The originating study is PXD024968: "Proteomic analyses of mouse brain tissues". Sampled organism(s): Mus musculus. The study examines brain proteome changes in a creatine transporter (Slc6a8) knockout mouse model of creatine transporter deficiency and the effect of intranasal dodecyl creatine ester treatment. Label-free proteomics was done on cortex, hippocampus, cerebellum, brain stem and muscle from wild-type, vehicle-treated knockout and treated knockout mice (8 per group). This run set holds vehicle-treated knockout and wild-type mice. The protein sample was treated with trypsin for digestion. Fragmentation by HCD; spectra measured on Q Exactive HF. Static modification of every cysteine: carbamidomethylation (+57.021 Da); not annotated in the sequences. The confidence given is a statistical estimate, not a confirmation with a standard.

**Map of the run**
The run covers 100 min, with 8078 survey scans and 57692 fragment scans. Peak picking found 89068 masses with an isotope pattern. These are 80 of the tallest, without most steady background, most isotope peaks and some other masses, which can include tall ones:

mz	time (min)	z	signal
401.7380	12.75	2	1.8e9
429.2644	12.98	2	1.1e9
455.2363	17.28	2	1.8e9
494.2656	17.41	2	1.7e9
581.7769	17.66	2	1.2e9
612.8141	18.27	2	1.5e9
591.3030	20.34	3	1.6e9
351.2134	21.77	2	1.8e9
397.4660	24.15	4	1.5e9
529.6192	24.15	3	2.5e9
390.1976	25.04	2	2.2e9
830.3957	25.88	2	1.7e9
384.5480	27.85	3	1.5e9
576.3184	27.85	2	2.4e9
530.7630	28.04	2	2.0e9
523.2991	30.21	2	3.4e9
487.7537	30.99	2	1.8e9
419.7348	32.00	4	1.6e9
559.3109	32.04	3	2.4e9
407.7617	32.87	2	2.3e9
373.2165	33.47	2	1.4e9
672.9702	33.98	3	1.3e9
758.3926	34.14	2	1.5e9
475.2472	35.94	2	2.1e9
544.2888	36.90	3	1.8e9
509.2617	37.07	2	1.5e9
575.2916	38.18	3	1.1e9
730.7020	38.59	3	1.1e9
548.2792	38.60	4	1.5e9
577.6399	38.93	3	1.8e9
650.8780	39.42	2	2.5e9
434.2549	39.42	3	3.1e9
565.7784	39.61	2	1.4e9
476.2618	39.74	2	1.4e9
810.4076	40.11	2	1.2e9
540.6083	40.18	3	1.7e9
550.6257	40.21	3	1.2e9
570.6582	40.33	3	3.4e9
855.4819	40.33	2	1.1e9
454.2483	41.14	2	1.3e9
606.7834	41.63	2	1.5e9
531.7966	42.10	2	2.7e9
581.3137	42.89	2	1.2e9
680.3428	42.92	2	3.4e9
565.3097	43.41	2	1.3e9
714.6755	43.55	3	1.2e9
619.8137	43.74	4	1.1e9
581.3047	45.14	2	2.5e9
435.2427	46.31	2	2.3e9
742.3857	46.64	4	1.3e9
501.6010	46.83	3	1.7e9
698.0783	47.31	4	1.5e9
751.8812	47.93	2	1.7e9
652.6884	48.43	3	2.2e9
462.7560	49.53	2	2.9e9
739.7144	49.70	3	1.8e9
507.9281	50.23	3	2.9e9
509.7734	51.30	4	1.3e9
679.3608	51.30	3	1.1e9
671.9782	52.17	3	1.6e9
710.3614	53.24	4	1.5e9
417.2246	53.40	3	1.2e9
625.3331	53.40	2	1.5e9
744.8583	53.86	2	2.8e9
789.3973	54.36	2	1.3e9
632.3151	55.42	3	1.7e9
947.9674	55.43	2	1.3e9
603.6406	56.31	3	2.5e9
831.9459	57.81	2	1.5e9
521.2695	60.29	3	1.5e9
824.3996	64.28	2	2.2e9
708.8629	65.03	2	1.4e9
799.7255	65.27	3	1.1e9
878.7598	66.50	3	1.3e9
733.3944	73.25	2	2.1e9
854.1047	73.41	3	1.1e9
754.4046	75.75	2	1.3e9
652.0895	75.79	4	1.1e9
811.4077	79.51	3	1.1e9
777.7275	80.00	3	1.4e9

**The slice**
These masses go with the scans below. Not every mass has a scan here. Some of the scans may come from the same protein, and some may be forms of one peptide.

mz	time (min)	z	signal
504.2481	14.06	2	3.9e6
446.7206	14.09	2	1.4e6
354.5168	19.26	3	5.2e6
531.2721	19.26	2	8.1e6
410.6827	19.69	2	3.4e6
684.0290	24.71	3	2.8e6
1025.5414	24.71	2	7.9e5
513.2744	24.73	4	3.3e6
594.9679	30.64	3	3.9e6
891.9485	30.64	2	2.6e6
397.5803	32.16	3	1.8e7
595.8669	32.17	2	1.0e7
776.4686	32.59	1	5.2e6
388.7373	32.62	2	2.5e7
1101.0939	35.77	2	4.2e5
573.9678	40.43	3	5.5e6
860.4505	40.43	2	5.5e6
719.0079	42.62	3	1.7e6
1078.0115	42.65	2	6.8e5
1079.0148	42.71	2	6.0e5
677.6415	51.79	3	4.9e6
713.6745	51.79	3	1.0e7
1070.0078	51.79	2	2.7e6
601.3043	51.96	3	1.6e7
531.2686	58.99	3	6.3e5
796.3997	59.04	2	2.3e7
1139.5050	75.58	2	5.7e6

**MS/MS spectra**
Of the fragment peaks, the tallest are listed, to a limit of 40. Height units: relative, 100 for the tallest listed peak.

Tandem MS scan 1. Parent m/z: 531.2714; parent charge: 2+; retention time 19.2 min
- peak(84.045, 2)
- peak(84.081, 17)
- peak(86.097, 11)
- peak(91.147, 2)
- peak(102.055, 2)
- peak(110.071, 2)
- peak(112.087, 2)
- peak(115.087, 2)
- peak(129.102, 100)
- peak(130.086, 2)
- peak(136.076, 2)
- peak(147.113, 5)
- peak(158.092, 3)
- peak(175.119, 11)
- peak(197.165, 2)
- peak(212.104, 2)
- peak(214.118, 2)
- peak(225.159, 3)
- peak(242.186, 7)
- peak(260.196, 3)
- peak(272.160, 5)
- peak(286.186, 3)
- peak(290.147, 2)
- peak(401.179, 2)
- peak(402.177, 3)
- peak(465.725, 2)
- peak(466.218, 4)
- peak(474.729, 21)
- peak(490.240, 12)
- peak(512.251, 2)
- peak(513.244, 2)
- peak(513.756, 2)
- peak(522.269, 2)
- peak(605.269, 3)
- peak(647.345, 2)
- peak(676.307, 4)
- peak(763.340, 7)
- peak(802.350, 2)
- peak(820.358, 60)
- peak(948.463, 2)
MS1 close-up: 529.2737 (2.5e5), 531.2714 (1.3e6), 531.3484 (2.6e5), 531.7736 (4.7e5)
Interpretation: LKGSADWER (confident)
From: Titin (Ttn, A2ASS6)
Marked peaks: y7 = 820.358, y8(2+) = 474.729, immonium K-NH3 = 84.081, y3 = 490.240, y1 = 175.119, immonium L/I = 86.097, b2 = 242.186, y6 = 763.340, y5 = 676.307, y8-NH3(2+) = 466.218, y4 = 605.269, b2-NH3 = 225.159, y1-NH3 = 158.092, y7-H2O = 802.350, y8-H2O(2+) = 465.725, immonium E-H2O = 84.045, immonium E = 102.055, y8 = 948.463, immonium R-NH3 = 112.087, precursor-H2O(2+) = 522.269

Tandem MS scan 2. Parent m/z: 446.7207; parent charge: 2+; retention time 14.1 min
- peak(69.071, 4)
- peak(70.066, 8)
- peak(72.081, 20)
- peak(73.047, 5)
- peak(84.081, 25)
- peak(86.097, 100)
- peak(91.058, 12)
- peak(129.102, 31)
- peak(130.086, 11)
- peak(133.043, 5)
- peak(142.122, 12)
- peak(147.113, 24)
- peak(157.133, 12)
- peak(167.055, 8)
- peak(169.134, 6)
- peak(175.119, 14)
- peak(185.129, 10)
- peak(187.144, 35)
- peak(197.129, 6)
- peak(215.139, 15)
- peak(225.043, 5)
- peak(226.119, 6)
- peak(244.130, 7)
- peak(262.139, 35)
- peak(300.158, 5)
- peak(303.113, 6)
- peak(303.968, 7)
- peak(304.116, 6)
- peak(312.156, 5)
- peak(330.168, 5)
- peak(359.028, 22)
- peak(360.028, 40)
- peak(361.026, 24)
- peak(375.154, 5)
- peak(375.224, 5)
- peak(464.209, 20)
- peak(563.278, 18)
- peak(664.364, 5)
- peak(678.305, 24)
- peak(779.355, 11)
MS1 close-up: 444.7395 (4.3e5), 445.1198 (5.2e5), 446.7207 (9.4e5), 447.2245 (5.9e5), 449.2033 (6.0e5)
Interpretation: ITDVSSDR (confident)
From: Titin (Ttn, A2ASS6)
Marked peaks: immonium L/I = 86.097, a2 = 187.144, y6 = 678.305, immonium V = 72.081, y4 = 464.209, y5 = 563.278, b2 = 215.139, y1 = 175.119, y7 = 779.355, b2-H2O = 197.129, b3-H2O = 312.156, b3 = 330.168

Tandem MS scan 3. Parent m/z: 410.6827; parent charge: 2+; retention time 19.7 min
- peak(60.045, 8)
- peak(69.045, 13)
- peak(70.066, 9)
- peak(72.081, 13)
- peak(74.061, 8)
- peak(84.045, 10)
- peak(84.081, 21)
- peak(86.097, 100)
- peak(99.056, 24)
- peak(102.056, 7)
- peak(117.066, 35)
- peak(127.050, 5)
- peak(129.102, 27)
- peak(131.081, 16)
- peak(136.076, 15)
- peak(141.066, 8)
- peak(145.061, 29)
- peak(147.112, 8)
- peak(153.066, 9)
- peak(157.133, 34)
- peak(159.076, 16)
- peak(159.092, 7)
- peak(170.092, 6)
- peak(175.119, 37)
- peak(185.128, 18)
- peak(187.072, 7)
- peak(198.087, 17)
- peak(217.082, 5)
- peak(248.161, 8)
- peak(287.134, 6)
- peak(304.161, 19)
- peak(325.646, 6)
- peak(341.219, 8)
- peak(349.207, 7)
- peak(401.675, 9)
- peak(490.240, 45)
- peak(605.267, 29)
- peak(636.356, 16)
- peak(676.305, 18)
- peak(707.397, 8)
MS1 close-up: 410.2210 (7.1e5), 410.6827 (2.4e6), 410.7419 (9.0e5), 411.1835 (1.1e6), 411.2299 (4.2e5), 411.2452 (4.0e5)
Relative to scan 1, this peptide measures about 241.18 Da lighter. The peaks in common include scan 1's y1, y3, y4 and y5.
Interpretation: GSADWER (confident)
From: Titin (Ttn, A2ASS6)
Marked peaks: y3 = 490.240, y1 = 175.119, a2 = 117.066, b2 = 145.061, y4 = 605.267, y2 = 304.161, y5 = 676.305, b3-H2O = 198.087, immonium E-H2O = 84.045, precursor-H2O(2+) = 401.675, immonium S = 60.045, immonium E = 102.056, immonium W = 159.092, y2-NH3 = 287.134, b2-H2O = 127.050

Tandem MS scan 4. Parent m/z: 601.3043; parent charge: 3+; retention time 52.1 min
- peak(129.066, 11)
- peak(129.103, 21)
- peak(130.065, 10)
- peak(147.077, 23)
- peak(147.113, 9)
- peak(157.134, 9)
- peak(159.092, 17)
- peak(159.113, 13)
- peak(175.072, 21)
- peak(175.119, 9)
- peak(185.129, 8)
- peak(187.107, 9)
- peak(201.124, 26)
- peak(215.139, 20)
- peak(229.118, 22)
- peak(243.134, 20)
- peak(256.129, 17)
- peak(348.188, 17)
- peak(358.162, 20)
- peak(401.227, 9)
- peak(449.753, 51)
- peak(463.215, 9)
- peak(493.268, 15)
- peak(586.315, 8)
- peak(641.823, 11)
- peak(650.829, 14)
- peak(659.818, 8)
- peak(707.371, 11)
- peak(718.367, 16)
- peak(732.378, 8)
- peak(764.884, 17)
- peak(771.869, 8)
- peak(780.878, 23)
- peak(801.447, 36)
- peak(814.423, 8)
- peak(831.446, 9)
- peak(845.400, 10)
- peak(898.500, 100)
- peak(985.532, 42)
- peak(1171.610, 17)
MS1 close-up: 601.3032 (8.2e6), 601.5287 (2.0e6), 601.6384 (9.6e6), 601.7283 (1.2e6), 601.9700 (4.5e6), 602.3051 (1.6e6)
Interpretation: SSVDLEWSPPLKDGGSK (confident)
From: Titin (Ttn, A2ASS6)
Marked peaks: y9 = 898.500, y9(2+) = 449.753, y10 = 985.532, y8 = 801.447, internal DL-CO = 201.124, a2 = 147.077, internal DL = 229.118, y1-H2O = 129.103, b2 = 175.072, internal DLE = 358.162, internal LE-CO = 215.139, internal LE = 243.134, y14(2+) = 764.884, immonium W = 159.092, b3-H2O = 256.129, y4 = 348.188, y11 = 1171.610, y10(2+) = 493.268, y12(2+) = 650.829, internal SV-CO = 159.113, y13(2+) = 707.371, y12-H2O(2+) = 641.823, internal SV = 187.107, y5 = 463.215, y8(2+) = 401.227, y1 = 147.113, y15(2+) = 814.423, y11(2+) = 586.315

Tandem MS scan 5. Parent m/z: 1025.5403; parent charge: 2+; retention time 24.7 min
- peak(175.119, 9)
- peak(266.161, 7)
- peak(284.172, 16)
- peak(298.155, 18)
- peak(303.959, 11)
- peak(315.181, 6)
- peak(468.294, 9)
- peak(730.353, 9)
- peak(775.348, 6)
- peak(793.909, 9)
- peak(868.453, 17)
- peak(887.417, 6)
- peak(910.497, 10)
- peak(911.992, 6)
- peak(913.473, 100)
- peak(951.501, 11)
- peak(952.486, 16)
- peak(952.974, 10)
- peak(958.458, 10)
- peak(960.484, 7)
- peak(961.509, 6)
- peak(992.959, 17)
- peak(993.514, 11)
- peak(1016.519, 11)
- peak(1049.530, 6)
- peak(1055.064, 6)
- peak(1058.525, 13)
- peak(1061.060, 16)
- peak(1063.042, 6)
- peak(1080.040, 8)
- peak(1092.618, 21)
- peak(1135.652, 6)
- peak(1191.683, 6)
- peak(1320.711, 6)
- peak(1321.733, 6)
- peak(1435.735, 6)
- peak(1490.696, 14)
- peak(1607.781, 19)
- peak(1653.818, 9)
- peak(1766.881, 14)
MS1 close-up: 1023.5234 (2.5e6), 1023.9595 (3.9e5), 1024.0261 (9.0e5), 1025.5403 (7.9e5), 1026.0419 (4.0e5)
Interpretation: WKKGDDEVVTSSHLAIHK (confident)
From: Titin (Ttn, A2ASS6)
Marked peaks: y10 = 1092.618, y15 = 1607.781, b2-NH3 = 298.155, y16(2+) = 868.453, b17(2+) = 952.486, y2 = 284.172, b16 = 1766.881, precursor-H2O(2+) = 1016.519, b8 = 958.458, b15 = 1653.818, b6 = 730.353, y4 = 468.294, y2-H2O = 266.161, y13 = 1435.735, b2 = 315.181, y12 = 1320.711, y11 = 1191.683

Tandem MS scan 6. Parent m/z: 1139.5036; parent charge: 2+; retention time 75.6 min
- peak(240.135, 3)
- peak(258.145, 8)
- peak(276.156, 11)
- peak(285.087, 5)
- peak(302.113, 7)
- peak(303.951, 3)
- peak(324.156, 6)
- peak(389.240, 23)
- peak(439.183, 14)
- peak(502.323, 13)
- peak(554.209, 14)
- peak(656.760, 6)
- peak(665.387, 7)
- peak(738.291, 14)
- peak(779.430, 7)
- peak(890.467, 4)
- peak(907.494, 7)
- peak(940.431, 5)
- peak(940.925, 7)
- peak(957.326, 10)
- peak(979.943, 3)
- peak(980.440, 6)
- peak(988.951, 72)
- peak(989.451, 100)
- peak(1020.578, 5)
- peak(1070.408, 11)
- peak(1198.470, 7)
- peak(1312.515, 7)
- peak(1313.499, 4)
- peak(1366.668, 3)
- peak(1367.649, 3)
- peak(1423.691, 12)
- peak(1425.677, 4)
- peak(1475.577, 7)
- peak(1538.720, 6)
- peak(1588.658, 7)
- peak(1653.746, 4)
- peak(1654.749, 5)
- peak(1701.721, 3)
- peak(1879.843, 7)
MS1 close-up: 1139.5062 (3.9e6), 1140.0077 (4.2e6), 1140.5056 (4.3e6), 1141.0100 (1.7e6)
Interpretation: WDPPEDDGGCEIQNYILEK (confident)
From: Titin (Ttn, A2ASS6)
Marked peaks: y17(2+)+i = 989.451, y17(2+) = 988.951, y3 = 389.240, internal PPEDD = 554.209, internal DPPE = 439.183, y4 = 502.323, y12 = 1423.691, y2 = 276.156, y2-H2O = 258.145, y6 = 779.430, y16(2+)+i = 940.925, y7 = 907.494, b2 = 302.113, y16 = 1879.843, y5 = 665.387, y13 = 1538.720, internal PPE = 324.156, y17-NH3(2+) = 980.440, y8 = 1020.578, y14+i = 1654.749, y16(2+) = 940.431, y14 = 1653.746, y7-NH3 = 890.467, y17-H2O(2+) = 979.943, y11 = 1366.668

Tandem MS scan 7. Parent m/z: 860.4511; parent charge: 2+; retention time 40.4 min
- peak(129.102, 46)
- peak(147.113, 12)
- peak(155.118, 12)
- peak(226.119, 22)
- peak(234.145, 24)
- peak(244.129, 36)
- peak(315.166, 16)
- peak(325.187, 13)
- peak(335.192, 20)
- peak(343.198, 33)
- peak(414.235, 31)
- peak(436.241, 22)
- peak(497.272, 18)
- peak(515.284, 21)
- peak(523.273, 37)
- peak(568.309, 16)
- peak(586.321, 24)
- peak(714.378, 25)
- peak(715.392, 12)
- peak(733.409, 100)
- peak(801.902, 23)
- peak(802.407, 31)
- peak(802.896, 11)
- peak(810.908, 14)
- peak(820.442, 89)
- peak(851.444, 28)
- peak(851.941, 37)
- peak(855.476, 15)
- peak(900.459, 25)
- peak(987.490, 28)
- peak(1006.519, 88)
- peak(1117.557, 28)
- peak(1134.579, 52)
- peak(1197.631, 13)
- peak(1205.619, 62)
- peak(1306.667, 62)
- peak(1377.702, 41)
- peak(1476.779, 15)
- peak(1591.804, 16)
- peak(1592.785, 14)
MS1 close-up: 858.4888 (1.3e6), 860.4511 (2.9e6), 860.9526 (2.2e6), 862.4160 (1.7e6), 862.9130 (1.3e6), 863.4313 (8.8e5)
Interpretation: KDVATAQWSPLSTTSK (confident)
From: Titin (Ttn, A2ASS6)
Marked peaks: y7 = 733.409, y8 = 820.442, y9 = 1006.519, y11 = 1205.619, y12 = 1306.667, y10 = 1134.579, y1-H2O = 129.102, y13 = 1377.702, precursor-NH3(2+) = 851.941, y5 = 523.273, b2 = 244.129, b3 = 343.198, b4 = 414.235, precursor-H2O(2+) = 851.444, b9 = 987.490, y10-NH3 = 1117.557, b8 = 900.459, b7 = 714.378, y2 = 234.145, b6 = 586.321, y4 = 436.241, b2-H2O = 226.119, b5 = 515.284, y3 = 335.192, b5-H2O = 497.272, y15 = 1591.804, b6-H2O = 568.309, y14 = 1476.779, b3-H2O = 325.187, b11 = 1197.631, y1 = 147.113

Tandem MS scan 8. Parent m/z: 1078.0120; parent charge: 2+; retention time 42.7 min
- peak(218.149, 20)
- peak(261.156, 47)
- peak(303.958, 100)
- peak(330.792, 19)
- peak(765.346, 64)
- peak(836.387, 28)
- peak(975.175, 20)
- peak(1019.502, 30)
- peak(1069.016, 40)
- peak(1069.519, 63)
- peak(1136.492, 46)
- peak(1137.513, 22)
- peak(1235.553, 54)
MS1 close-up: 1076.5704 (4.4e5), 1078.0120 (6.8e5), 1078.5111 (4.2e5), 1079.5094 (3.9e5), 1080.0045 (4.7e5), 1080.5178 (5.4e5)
Interpretation: VSKEEM(ox)TVVWNAPEYDGGK (fairly confident)
From: Titin (Ttn, A2ASS6)
Marked peaks: y7 = 765.346, precursor-H2O(2+)+i = 1069.519, y11 = 1235.553, y3 = 261.156, y10 = 1136.492, precursor-H2O(2+) = 1069.016, b9 = 1019.502, y8 = 836.387

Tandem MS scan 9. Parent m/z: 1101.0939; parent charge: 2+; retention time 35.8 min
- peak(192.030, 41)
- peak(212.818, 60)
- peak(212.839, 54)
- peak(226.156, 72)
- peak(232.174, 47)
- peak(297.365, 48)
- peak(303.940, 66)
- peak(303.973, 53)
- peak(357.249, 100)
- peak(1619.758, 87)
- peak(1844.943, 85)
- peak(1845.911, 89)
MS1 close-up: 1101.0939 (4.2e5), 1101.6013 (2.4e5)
Interpretation: VAAENQYGRGPFVETPKPIK (tentative)
From: Titin (Ttn, A2ASS6), if the peptide is right
Marked peaks: y3 = 357.249, b15 = 1619.758, b17 = 1844.943

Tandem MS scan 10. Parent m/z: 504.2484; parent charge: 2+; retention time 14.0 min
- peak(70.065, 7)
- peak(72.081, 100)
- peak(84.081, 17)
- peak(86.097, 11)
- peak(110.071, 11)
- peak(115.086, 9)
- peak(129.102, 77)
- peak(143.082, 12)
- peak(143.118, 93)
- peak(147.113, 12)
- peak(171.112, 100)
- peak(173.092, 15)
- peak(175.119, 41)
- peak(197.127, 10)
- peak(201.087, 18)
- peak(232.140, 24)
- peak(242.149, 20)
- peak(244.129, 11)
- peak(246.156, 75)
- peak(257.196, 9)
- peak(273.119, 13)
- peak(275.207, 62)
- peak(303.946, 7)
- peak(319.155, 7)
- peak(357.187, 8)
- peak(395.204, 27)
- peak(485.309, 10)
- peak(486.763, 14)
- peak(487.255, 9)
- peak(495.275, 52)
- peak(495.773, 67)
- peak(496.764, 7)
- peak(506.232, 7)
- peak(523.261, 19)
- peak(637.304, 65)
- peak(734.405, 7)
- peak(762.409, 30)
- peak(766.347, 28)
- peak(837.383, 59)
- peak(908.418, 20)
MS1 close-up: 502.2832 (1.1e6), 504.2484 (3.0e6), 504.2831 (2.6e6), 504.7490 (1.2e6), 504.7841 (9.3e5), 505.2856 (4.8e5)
Interpretation: VAAENQYGR (confident)
From: Titin (Ttn, A2ASS6)
Marked peaks: immonium V = 72.081, b2 = 171.112, a2 = 143.118, y5 = 637.304, y7 = 837.383, y1 = 175.119, y6 = 766.347, y3 = 395.204, y2 = 232.140, y8 = 908.418, b3 = 242.149, y4 = 523.261, internal AE = 201.087, internal AE-CO = 173.092, internal AA = 143.082, internal AA-CO = 115.086, y4-NH3 = 506.232, y5(2+) = 319.155

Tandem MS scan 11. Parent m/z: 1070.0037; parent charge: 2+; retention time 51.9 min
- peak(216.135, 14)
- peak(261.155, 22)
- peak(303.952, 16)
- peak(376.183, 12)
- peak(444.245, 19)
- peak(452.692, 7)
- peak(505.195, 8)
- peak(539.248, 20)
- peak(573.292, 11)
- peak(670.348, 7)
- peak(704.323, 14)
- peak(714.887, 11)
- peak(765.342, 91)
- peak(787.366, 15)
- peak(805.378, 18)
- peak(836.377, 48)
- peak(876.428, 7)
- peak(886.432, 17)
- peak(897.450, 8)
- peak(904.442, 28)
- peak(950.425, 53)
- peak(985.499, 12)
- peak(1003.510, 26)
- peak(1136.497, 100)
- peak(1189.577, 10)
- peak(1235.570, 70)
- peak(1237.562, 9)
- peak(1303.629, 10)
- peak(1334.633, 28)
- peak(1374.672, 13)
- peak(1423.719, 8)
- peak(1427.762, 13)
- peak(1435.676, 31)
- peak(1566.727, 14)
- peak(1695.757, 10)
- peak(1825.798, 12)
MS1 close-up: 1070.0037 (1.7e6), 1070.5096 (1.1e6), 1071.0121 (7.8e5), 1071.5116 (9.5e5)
Against scan 8, this peptide measures about 16.02 Da lighter. The peaks in common include that scan's y3, y7, y8, y10 and y11.
Interpretation: VSKEEMTVVWNAPEYDGGK (confident)
From: Titin (Ttn, A2ASS6)
Marked peaks: y10 = 1136.497, y7 = 765.342, y11 = 1235.570, y9 = 950.425, y8 = 836.377, y13 = 1435.676, b8 = 904.442, y12 = 1334.633, b9 = 1003.510, y3 = 261.155, y5 = 539.248, b4 = 444.245, b7 = 805.378, b8-H2O = 886.432, b7-H2O = 787.366, y14 = 1566.727, internal SK = 216.135, b6 = 704.323, b12 = 1374.672, b9-H2O = 985.499, y4 = 376.183, b5 = 573.292, b10 = 1189.577, y15 = 1695.757, b11 = 1303.629, internal PEYD = 505.195

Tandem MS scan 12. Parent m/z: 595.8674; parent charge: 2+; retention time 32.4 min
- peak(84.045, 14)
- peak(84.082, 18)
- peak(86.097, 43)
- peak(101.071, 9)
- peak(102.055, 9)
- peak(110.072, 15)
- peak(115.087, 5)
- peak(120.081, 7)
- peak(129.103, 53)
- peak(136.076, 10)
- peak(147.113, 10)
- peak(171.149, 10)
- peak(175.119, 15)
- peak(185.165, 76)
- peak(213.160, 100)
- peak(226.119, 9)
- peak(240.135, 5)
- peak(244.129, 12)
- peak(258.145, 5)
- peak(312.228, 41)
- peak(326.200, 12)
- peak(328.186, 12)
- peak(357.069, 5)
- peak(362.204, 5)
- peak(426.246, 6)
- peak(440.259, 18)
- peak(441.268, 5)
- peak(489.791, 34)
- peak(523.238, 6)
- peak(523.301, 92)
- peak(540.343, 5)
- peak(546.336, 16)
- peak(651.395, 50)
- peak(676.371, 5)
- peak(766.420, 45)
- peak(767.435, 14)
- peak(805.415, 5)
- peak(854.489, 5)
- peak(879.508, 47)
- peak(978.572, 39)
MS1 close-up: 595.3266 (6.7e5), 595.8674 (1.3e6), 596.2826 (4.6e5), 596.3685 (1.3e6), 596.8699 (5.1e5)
Interpretation: VLVLDKPGPPR (confident)
From: Titin (Ttn, A2ASS6)
Marked peaks: b2 = 213.160, y5 = 523.301, a2 = 185.165, y6 = 651.395, y8 = 879.508, y7 = 766.420, immonium L/I = 86.097, b3 = 312.228, y9 = 978.572, y9(2+) = 489.791, immonium K-NH3 = 84.082, y8(2+) = 440.259, y10(2+) = 546.336, y1 = 175.119, internal VLD = 328.186, y6(2+) = 326.200, internal DK = 244.129, y4 = 426.246, internal LVLD = 441.268, b5 = 540.343

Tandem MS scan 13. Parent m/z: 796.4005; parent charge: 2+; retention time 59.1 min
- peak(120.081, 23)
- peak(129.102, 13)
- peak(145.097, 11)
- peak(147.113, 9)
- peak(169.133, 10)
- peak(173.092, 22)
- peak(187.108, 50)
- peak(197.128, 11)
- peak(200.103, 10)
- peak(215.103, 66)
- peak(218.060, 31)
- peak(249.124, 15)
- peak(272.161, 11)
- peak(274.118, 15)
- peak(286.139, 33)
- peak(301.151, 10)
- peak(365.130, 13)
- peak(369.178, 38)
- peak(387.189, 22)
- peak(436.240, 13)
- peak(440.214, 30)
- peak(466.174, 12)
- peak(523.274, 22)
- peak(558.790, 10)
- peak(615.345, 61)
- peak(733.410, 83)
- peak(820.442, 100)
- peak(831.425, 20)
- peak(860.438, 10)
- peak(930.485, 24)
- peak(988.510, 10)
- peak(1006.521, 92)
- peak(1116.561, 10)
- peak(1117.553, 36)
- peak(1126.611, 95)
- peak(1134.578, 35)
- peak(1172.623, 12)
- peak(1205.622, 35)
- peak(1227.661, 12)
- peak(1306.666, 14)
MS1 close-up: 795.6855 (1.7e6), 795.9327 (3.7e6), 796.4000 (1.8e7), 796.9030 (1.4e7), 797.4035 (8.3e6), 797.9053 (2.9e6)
Against scan 7, the neutral mass is about 128.10 Da lighter. Shared peaks include scan 7's y4, y5, y7, y8, y9, y10, y11 and y12. Moved by the same mass: that scan's b3 to 215.103 (b2 here), b4 to 286.139 (b3 here), b5 to 387.189 (b4 here).
Interpretation: DVATAQWSPLSTTSK (confident)
From: Titin (Ttn, A2ASS6)
Marked peaks: y8 = 820.442, y9 = 1006.521, y7 = 733.410, b2 = 215.103, a2 = 187.108, b4-H2O = 369.178, y10-NH3 = 1117.553, y10 = 1134.578, y11 = 1205.622, b3 = 286.139, b5-H2O = 440.214, y5 = 523.274, b4 = 387.189, internal AT = 173.092, internal WS = 274.118, y12 = 1306.666, y4 = 436.240, y1-H2O = 129.102, internal VAT = 272.161, internal AT-CO = 145.097, internal TAQ = 301.151, internal AQ = 200.103, y10-H2O = 1116.561, y9-H2O = 988.510, y10-H2O(2+) = 558.790, y1 = 147.113

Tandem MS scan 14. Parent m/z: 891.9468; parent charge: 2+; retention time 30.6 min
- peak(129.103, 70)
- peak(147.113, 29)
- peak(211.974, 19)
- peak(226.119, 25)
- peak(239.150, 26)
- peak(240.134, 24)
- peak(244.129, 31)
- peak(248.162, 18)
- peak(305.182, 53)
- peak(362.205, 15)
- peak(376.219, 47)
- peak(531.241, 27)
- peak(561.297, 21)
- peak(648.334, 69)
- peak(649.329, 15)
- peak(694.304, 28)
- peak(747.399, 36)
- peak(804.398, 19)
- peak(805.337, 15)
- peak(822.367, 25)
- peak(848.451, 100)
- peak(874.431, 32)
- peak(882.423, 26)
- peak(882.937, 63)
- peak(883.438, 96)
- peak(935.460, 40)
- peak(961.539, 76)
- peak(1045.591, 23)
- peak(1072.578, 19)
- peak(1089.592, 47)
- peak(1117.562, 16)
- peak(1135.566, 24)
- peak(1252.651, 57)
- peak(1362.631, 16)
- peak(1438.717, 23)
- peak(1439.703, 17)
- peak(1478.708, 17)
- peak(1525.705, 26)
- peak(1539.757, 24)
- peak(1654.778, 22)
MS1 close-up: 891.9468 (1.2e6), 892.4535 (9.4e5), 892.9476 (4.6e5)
Interpretation: KDTGEYQLTVSNAAGTK (confident)
From: Titin (Ttn, A2ASS6)
Marked peaks: y9 = 848.451, precursor-NH3(2+) = 883.438, y10 = 961.539, y1-H2O = 129.103, y7 = 648.334, precursor-H2O(2+) = 882.937, y12 = 1252.651, y3 = 305.182, y4 = 376.219, y11 = 1089.592, b8 = 935.460, y8 = 747.399, b2 = 244.129, y1 = 147.113, b6 = 694.304, b5 = 531.241, b2-H2O = 226.119, b7 = 822.367, b10 = 1135.566, y15 = 1539.757, y14 = 1438.717, y16 = 1654.778, y6 = 561.297, y11-NH3 = 1072.578, y2 = 248.162, b14 = 1478.708, b10-H2O = 1117.562, b7-NH3 = 805.337

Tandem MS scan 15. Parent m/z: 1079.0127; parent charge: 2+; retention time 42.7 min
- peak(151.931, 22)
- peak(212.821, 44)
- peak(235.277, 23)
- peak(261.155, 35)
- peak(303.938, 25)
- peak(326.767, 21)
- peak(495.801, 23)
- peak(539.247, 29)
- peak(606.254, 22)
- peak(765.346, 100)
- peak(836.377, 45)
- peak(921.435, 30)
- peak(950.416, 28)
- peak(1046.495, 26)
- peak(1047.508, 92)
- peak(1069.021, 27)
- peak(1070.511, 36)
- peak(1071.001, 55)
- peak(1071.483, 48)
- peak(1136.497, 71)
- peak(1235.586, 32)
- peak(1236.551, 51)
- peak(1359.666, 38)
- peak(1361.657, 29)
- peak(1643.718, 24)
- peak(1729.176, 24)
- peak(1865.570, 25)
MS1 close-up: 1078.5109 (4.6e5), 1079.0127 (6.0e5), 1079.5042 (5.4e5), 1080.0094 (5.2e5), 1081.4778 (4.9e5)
Interpretation: VSKEEM(ox)TVVWNAPEYDGGK at M+2 (fairly confident)
From: Titin (Ttn, A2ASS6)
Marked peaks: y7 = 765.346, y10 = 1136.497, y8 = 836.377, y3 = 261.155, y11 = 1235.586, y5 = 539.247, y9 = 950.416

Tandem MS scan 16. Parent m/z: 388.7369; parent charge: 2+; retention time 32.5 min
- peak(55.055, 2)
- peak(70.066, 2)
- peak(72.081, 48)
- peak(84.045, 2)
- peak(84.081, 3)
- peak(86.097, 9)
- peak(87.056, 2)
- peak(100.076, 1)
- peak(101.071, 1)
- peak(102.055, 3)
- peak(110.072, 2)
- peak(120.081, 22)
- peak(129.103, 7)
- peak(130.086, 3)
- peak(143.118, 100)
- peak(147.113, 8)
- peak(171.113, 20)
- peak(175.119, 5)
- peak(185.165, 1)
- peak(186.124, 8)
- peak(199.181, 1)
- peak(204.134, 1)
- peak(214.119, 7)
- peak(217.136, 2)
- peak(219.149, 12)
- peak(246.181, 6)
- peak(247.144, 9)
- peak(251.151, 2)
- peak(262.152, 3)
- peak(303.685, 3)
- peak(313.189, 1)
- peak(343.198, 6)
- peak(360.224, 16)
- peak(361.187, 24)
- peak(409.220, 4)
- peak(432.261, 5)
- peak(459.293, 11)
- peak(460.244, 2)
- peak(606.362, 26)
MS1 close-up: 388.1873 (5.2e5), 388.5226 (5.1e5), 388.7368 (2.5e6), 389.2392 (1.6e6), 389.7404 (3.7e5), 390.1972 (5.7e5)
Interpretation: AVFVNVK (confident)
From: Titin (Ttn, A2ASS6)
Marked peaks: a2 = 143.118, immonium V = 72.081, y5 = 606.362, internal FVN = 361.187, immonium F = 120.081, b2 = 171.113, y3 = 360.224, internal VF-CO = 219.149, y4 = 459.293, internal VF = 247.144, y1 = 147.113, internal VN-CO = 186.124, y1-H2O = 129.103, internal VN = 214.119, y2 = 246.181, y3-NH3 = 343.198, y1-NH3 = 130.086, immonium K-NH3 = 84.081, y5(2+) = 303.685, immonium N = 87.056, internal VNV = 313.189

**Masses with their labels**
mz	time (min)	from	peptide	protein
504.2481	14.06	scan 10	VAAENQYGR	Ttn
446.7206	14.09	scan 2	ITDVSSDR	Ttn
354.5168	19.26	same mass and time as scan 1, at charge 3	LKGSADWER	Ttn
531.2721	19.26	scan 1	LKGSADWER	Ttn
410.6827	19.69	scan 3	GSADWER	Ttn
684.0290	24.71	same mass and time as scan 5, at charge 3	WKKGDDEVVTSSHLAIHK	Ttn
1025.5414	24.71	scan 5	WKKGDDEVVTSSHLAIHK	Ttn
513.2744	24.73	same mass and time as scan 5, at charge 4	WKKGDDEVVTSSHLAIHK	Ttn
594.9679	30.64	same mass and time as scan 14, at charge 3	KDTGEYQLTVSNAAGTK	Ttn
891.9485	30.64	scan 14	KDTGEYQLTVSNAAGTK	Ttn
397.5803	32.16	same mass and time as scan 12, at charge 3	VLVLDKPGPPR	Ttn
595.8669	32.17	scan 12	VLVLDKPGPPR	Ttn
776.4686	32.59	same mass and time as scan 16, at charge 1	AVFVNVK	Ttn
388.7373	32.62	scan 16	AVFVNVK	Ttn
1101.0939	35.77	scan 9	VAAENQYGRGPFVETPKPIK (uncertain)	Ttn, if the peptide is right
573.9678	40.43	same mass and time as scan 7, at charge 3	KDVATAQWSPLSTTSK	Ttn
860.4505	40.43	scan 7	KDVATAQWSPLSTTSK	Ttn
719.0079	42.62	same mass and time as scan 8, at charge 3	VSKEEM(ox)TVVWNAPEYDGGK	Ttn
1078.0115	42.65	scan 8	VSKEEM(ox)TVVWNAPEYDGGK	Ttn
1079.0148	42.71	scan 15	VSKEEM(ox)TVVWNAPEYDGGK at M+2	Ttn
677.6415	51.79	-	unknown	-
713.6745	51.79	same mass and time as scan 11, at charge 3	VSKEEMTVVWNAPEYDGGK	Ttn
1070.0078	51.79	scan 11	VSKEEMTVVWNAPEYDGGK	Ttn
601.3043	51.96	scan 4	SSVDLEWSPPLKDGGSK	Ttn
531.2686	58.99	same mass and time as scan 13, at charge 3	DVATAQWSPLSTTSK	Ttn
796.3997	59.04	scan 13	DVATAQWSPLSTTSK	Ttn
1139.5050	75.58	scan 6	WDPPEDDGGCEIQNYILEK	Ttn

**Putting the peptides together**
- Scans 1, 2, 3, 4, 5, 6, 7, 8, 10, 11, 12, 13, 14, 15 and 16: 13 peptides of Titin (Ttn, A2ASS6). These scans cover residues 18224-18240, 19093-19103, 19138-19153, 19172-19180, 19365-19381, 19930-19938, 20094-20101, 20106-20124, 20196-20214, 20477-20483 and 20721-20738 of its 35213 residues. Scan 9 may belong here too.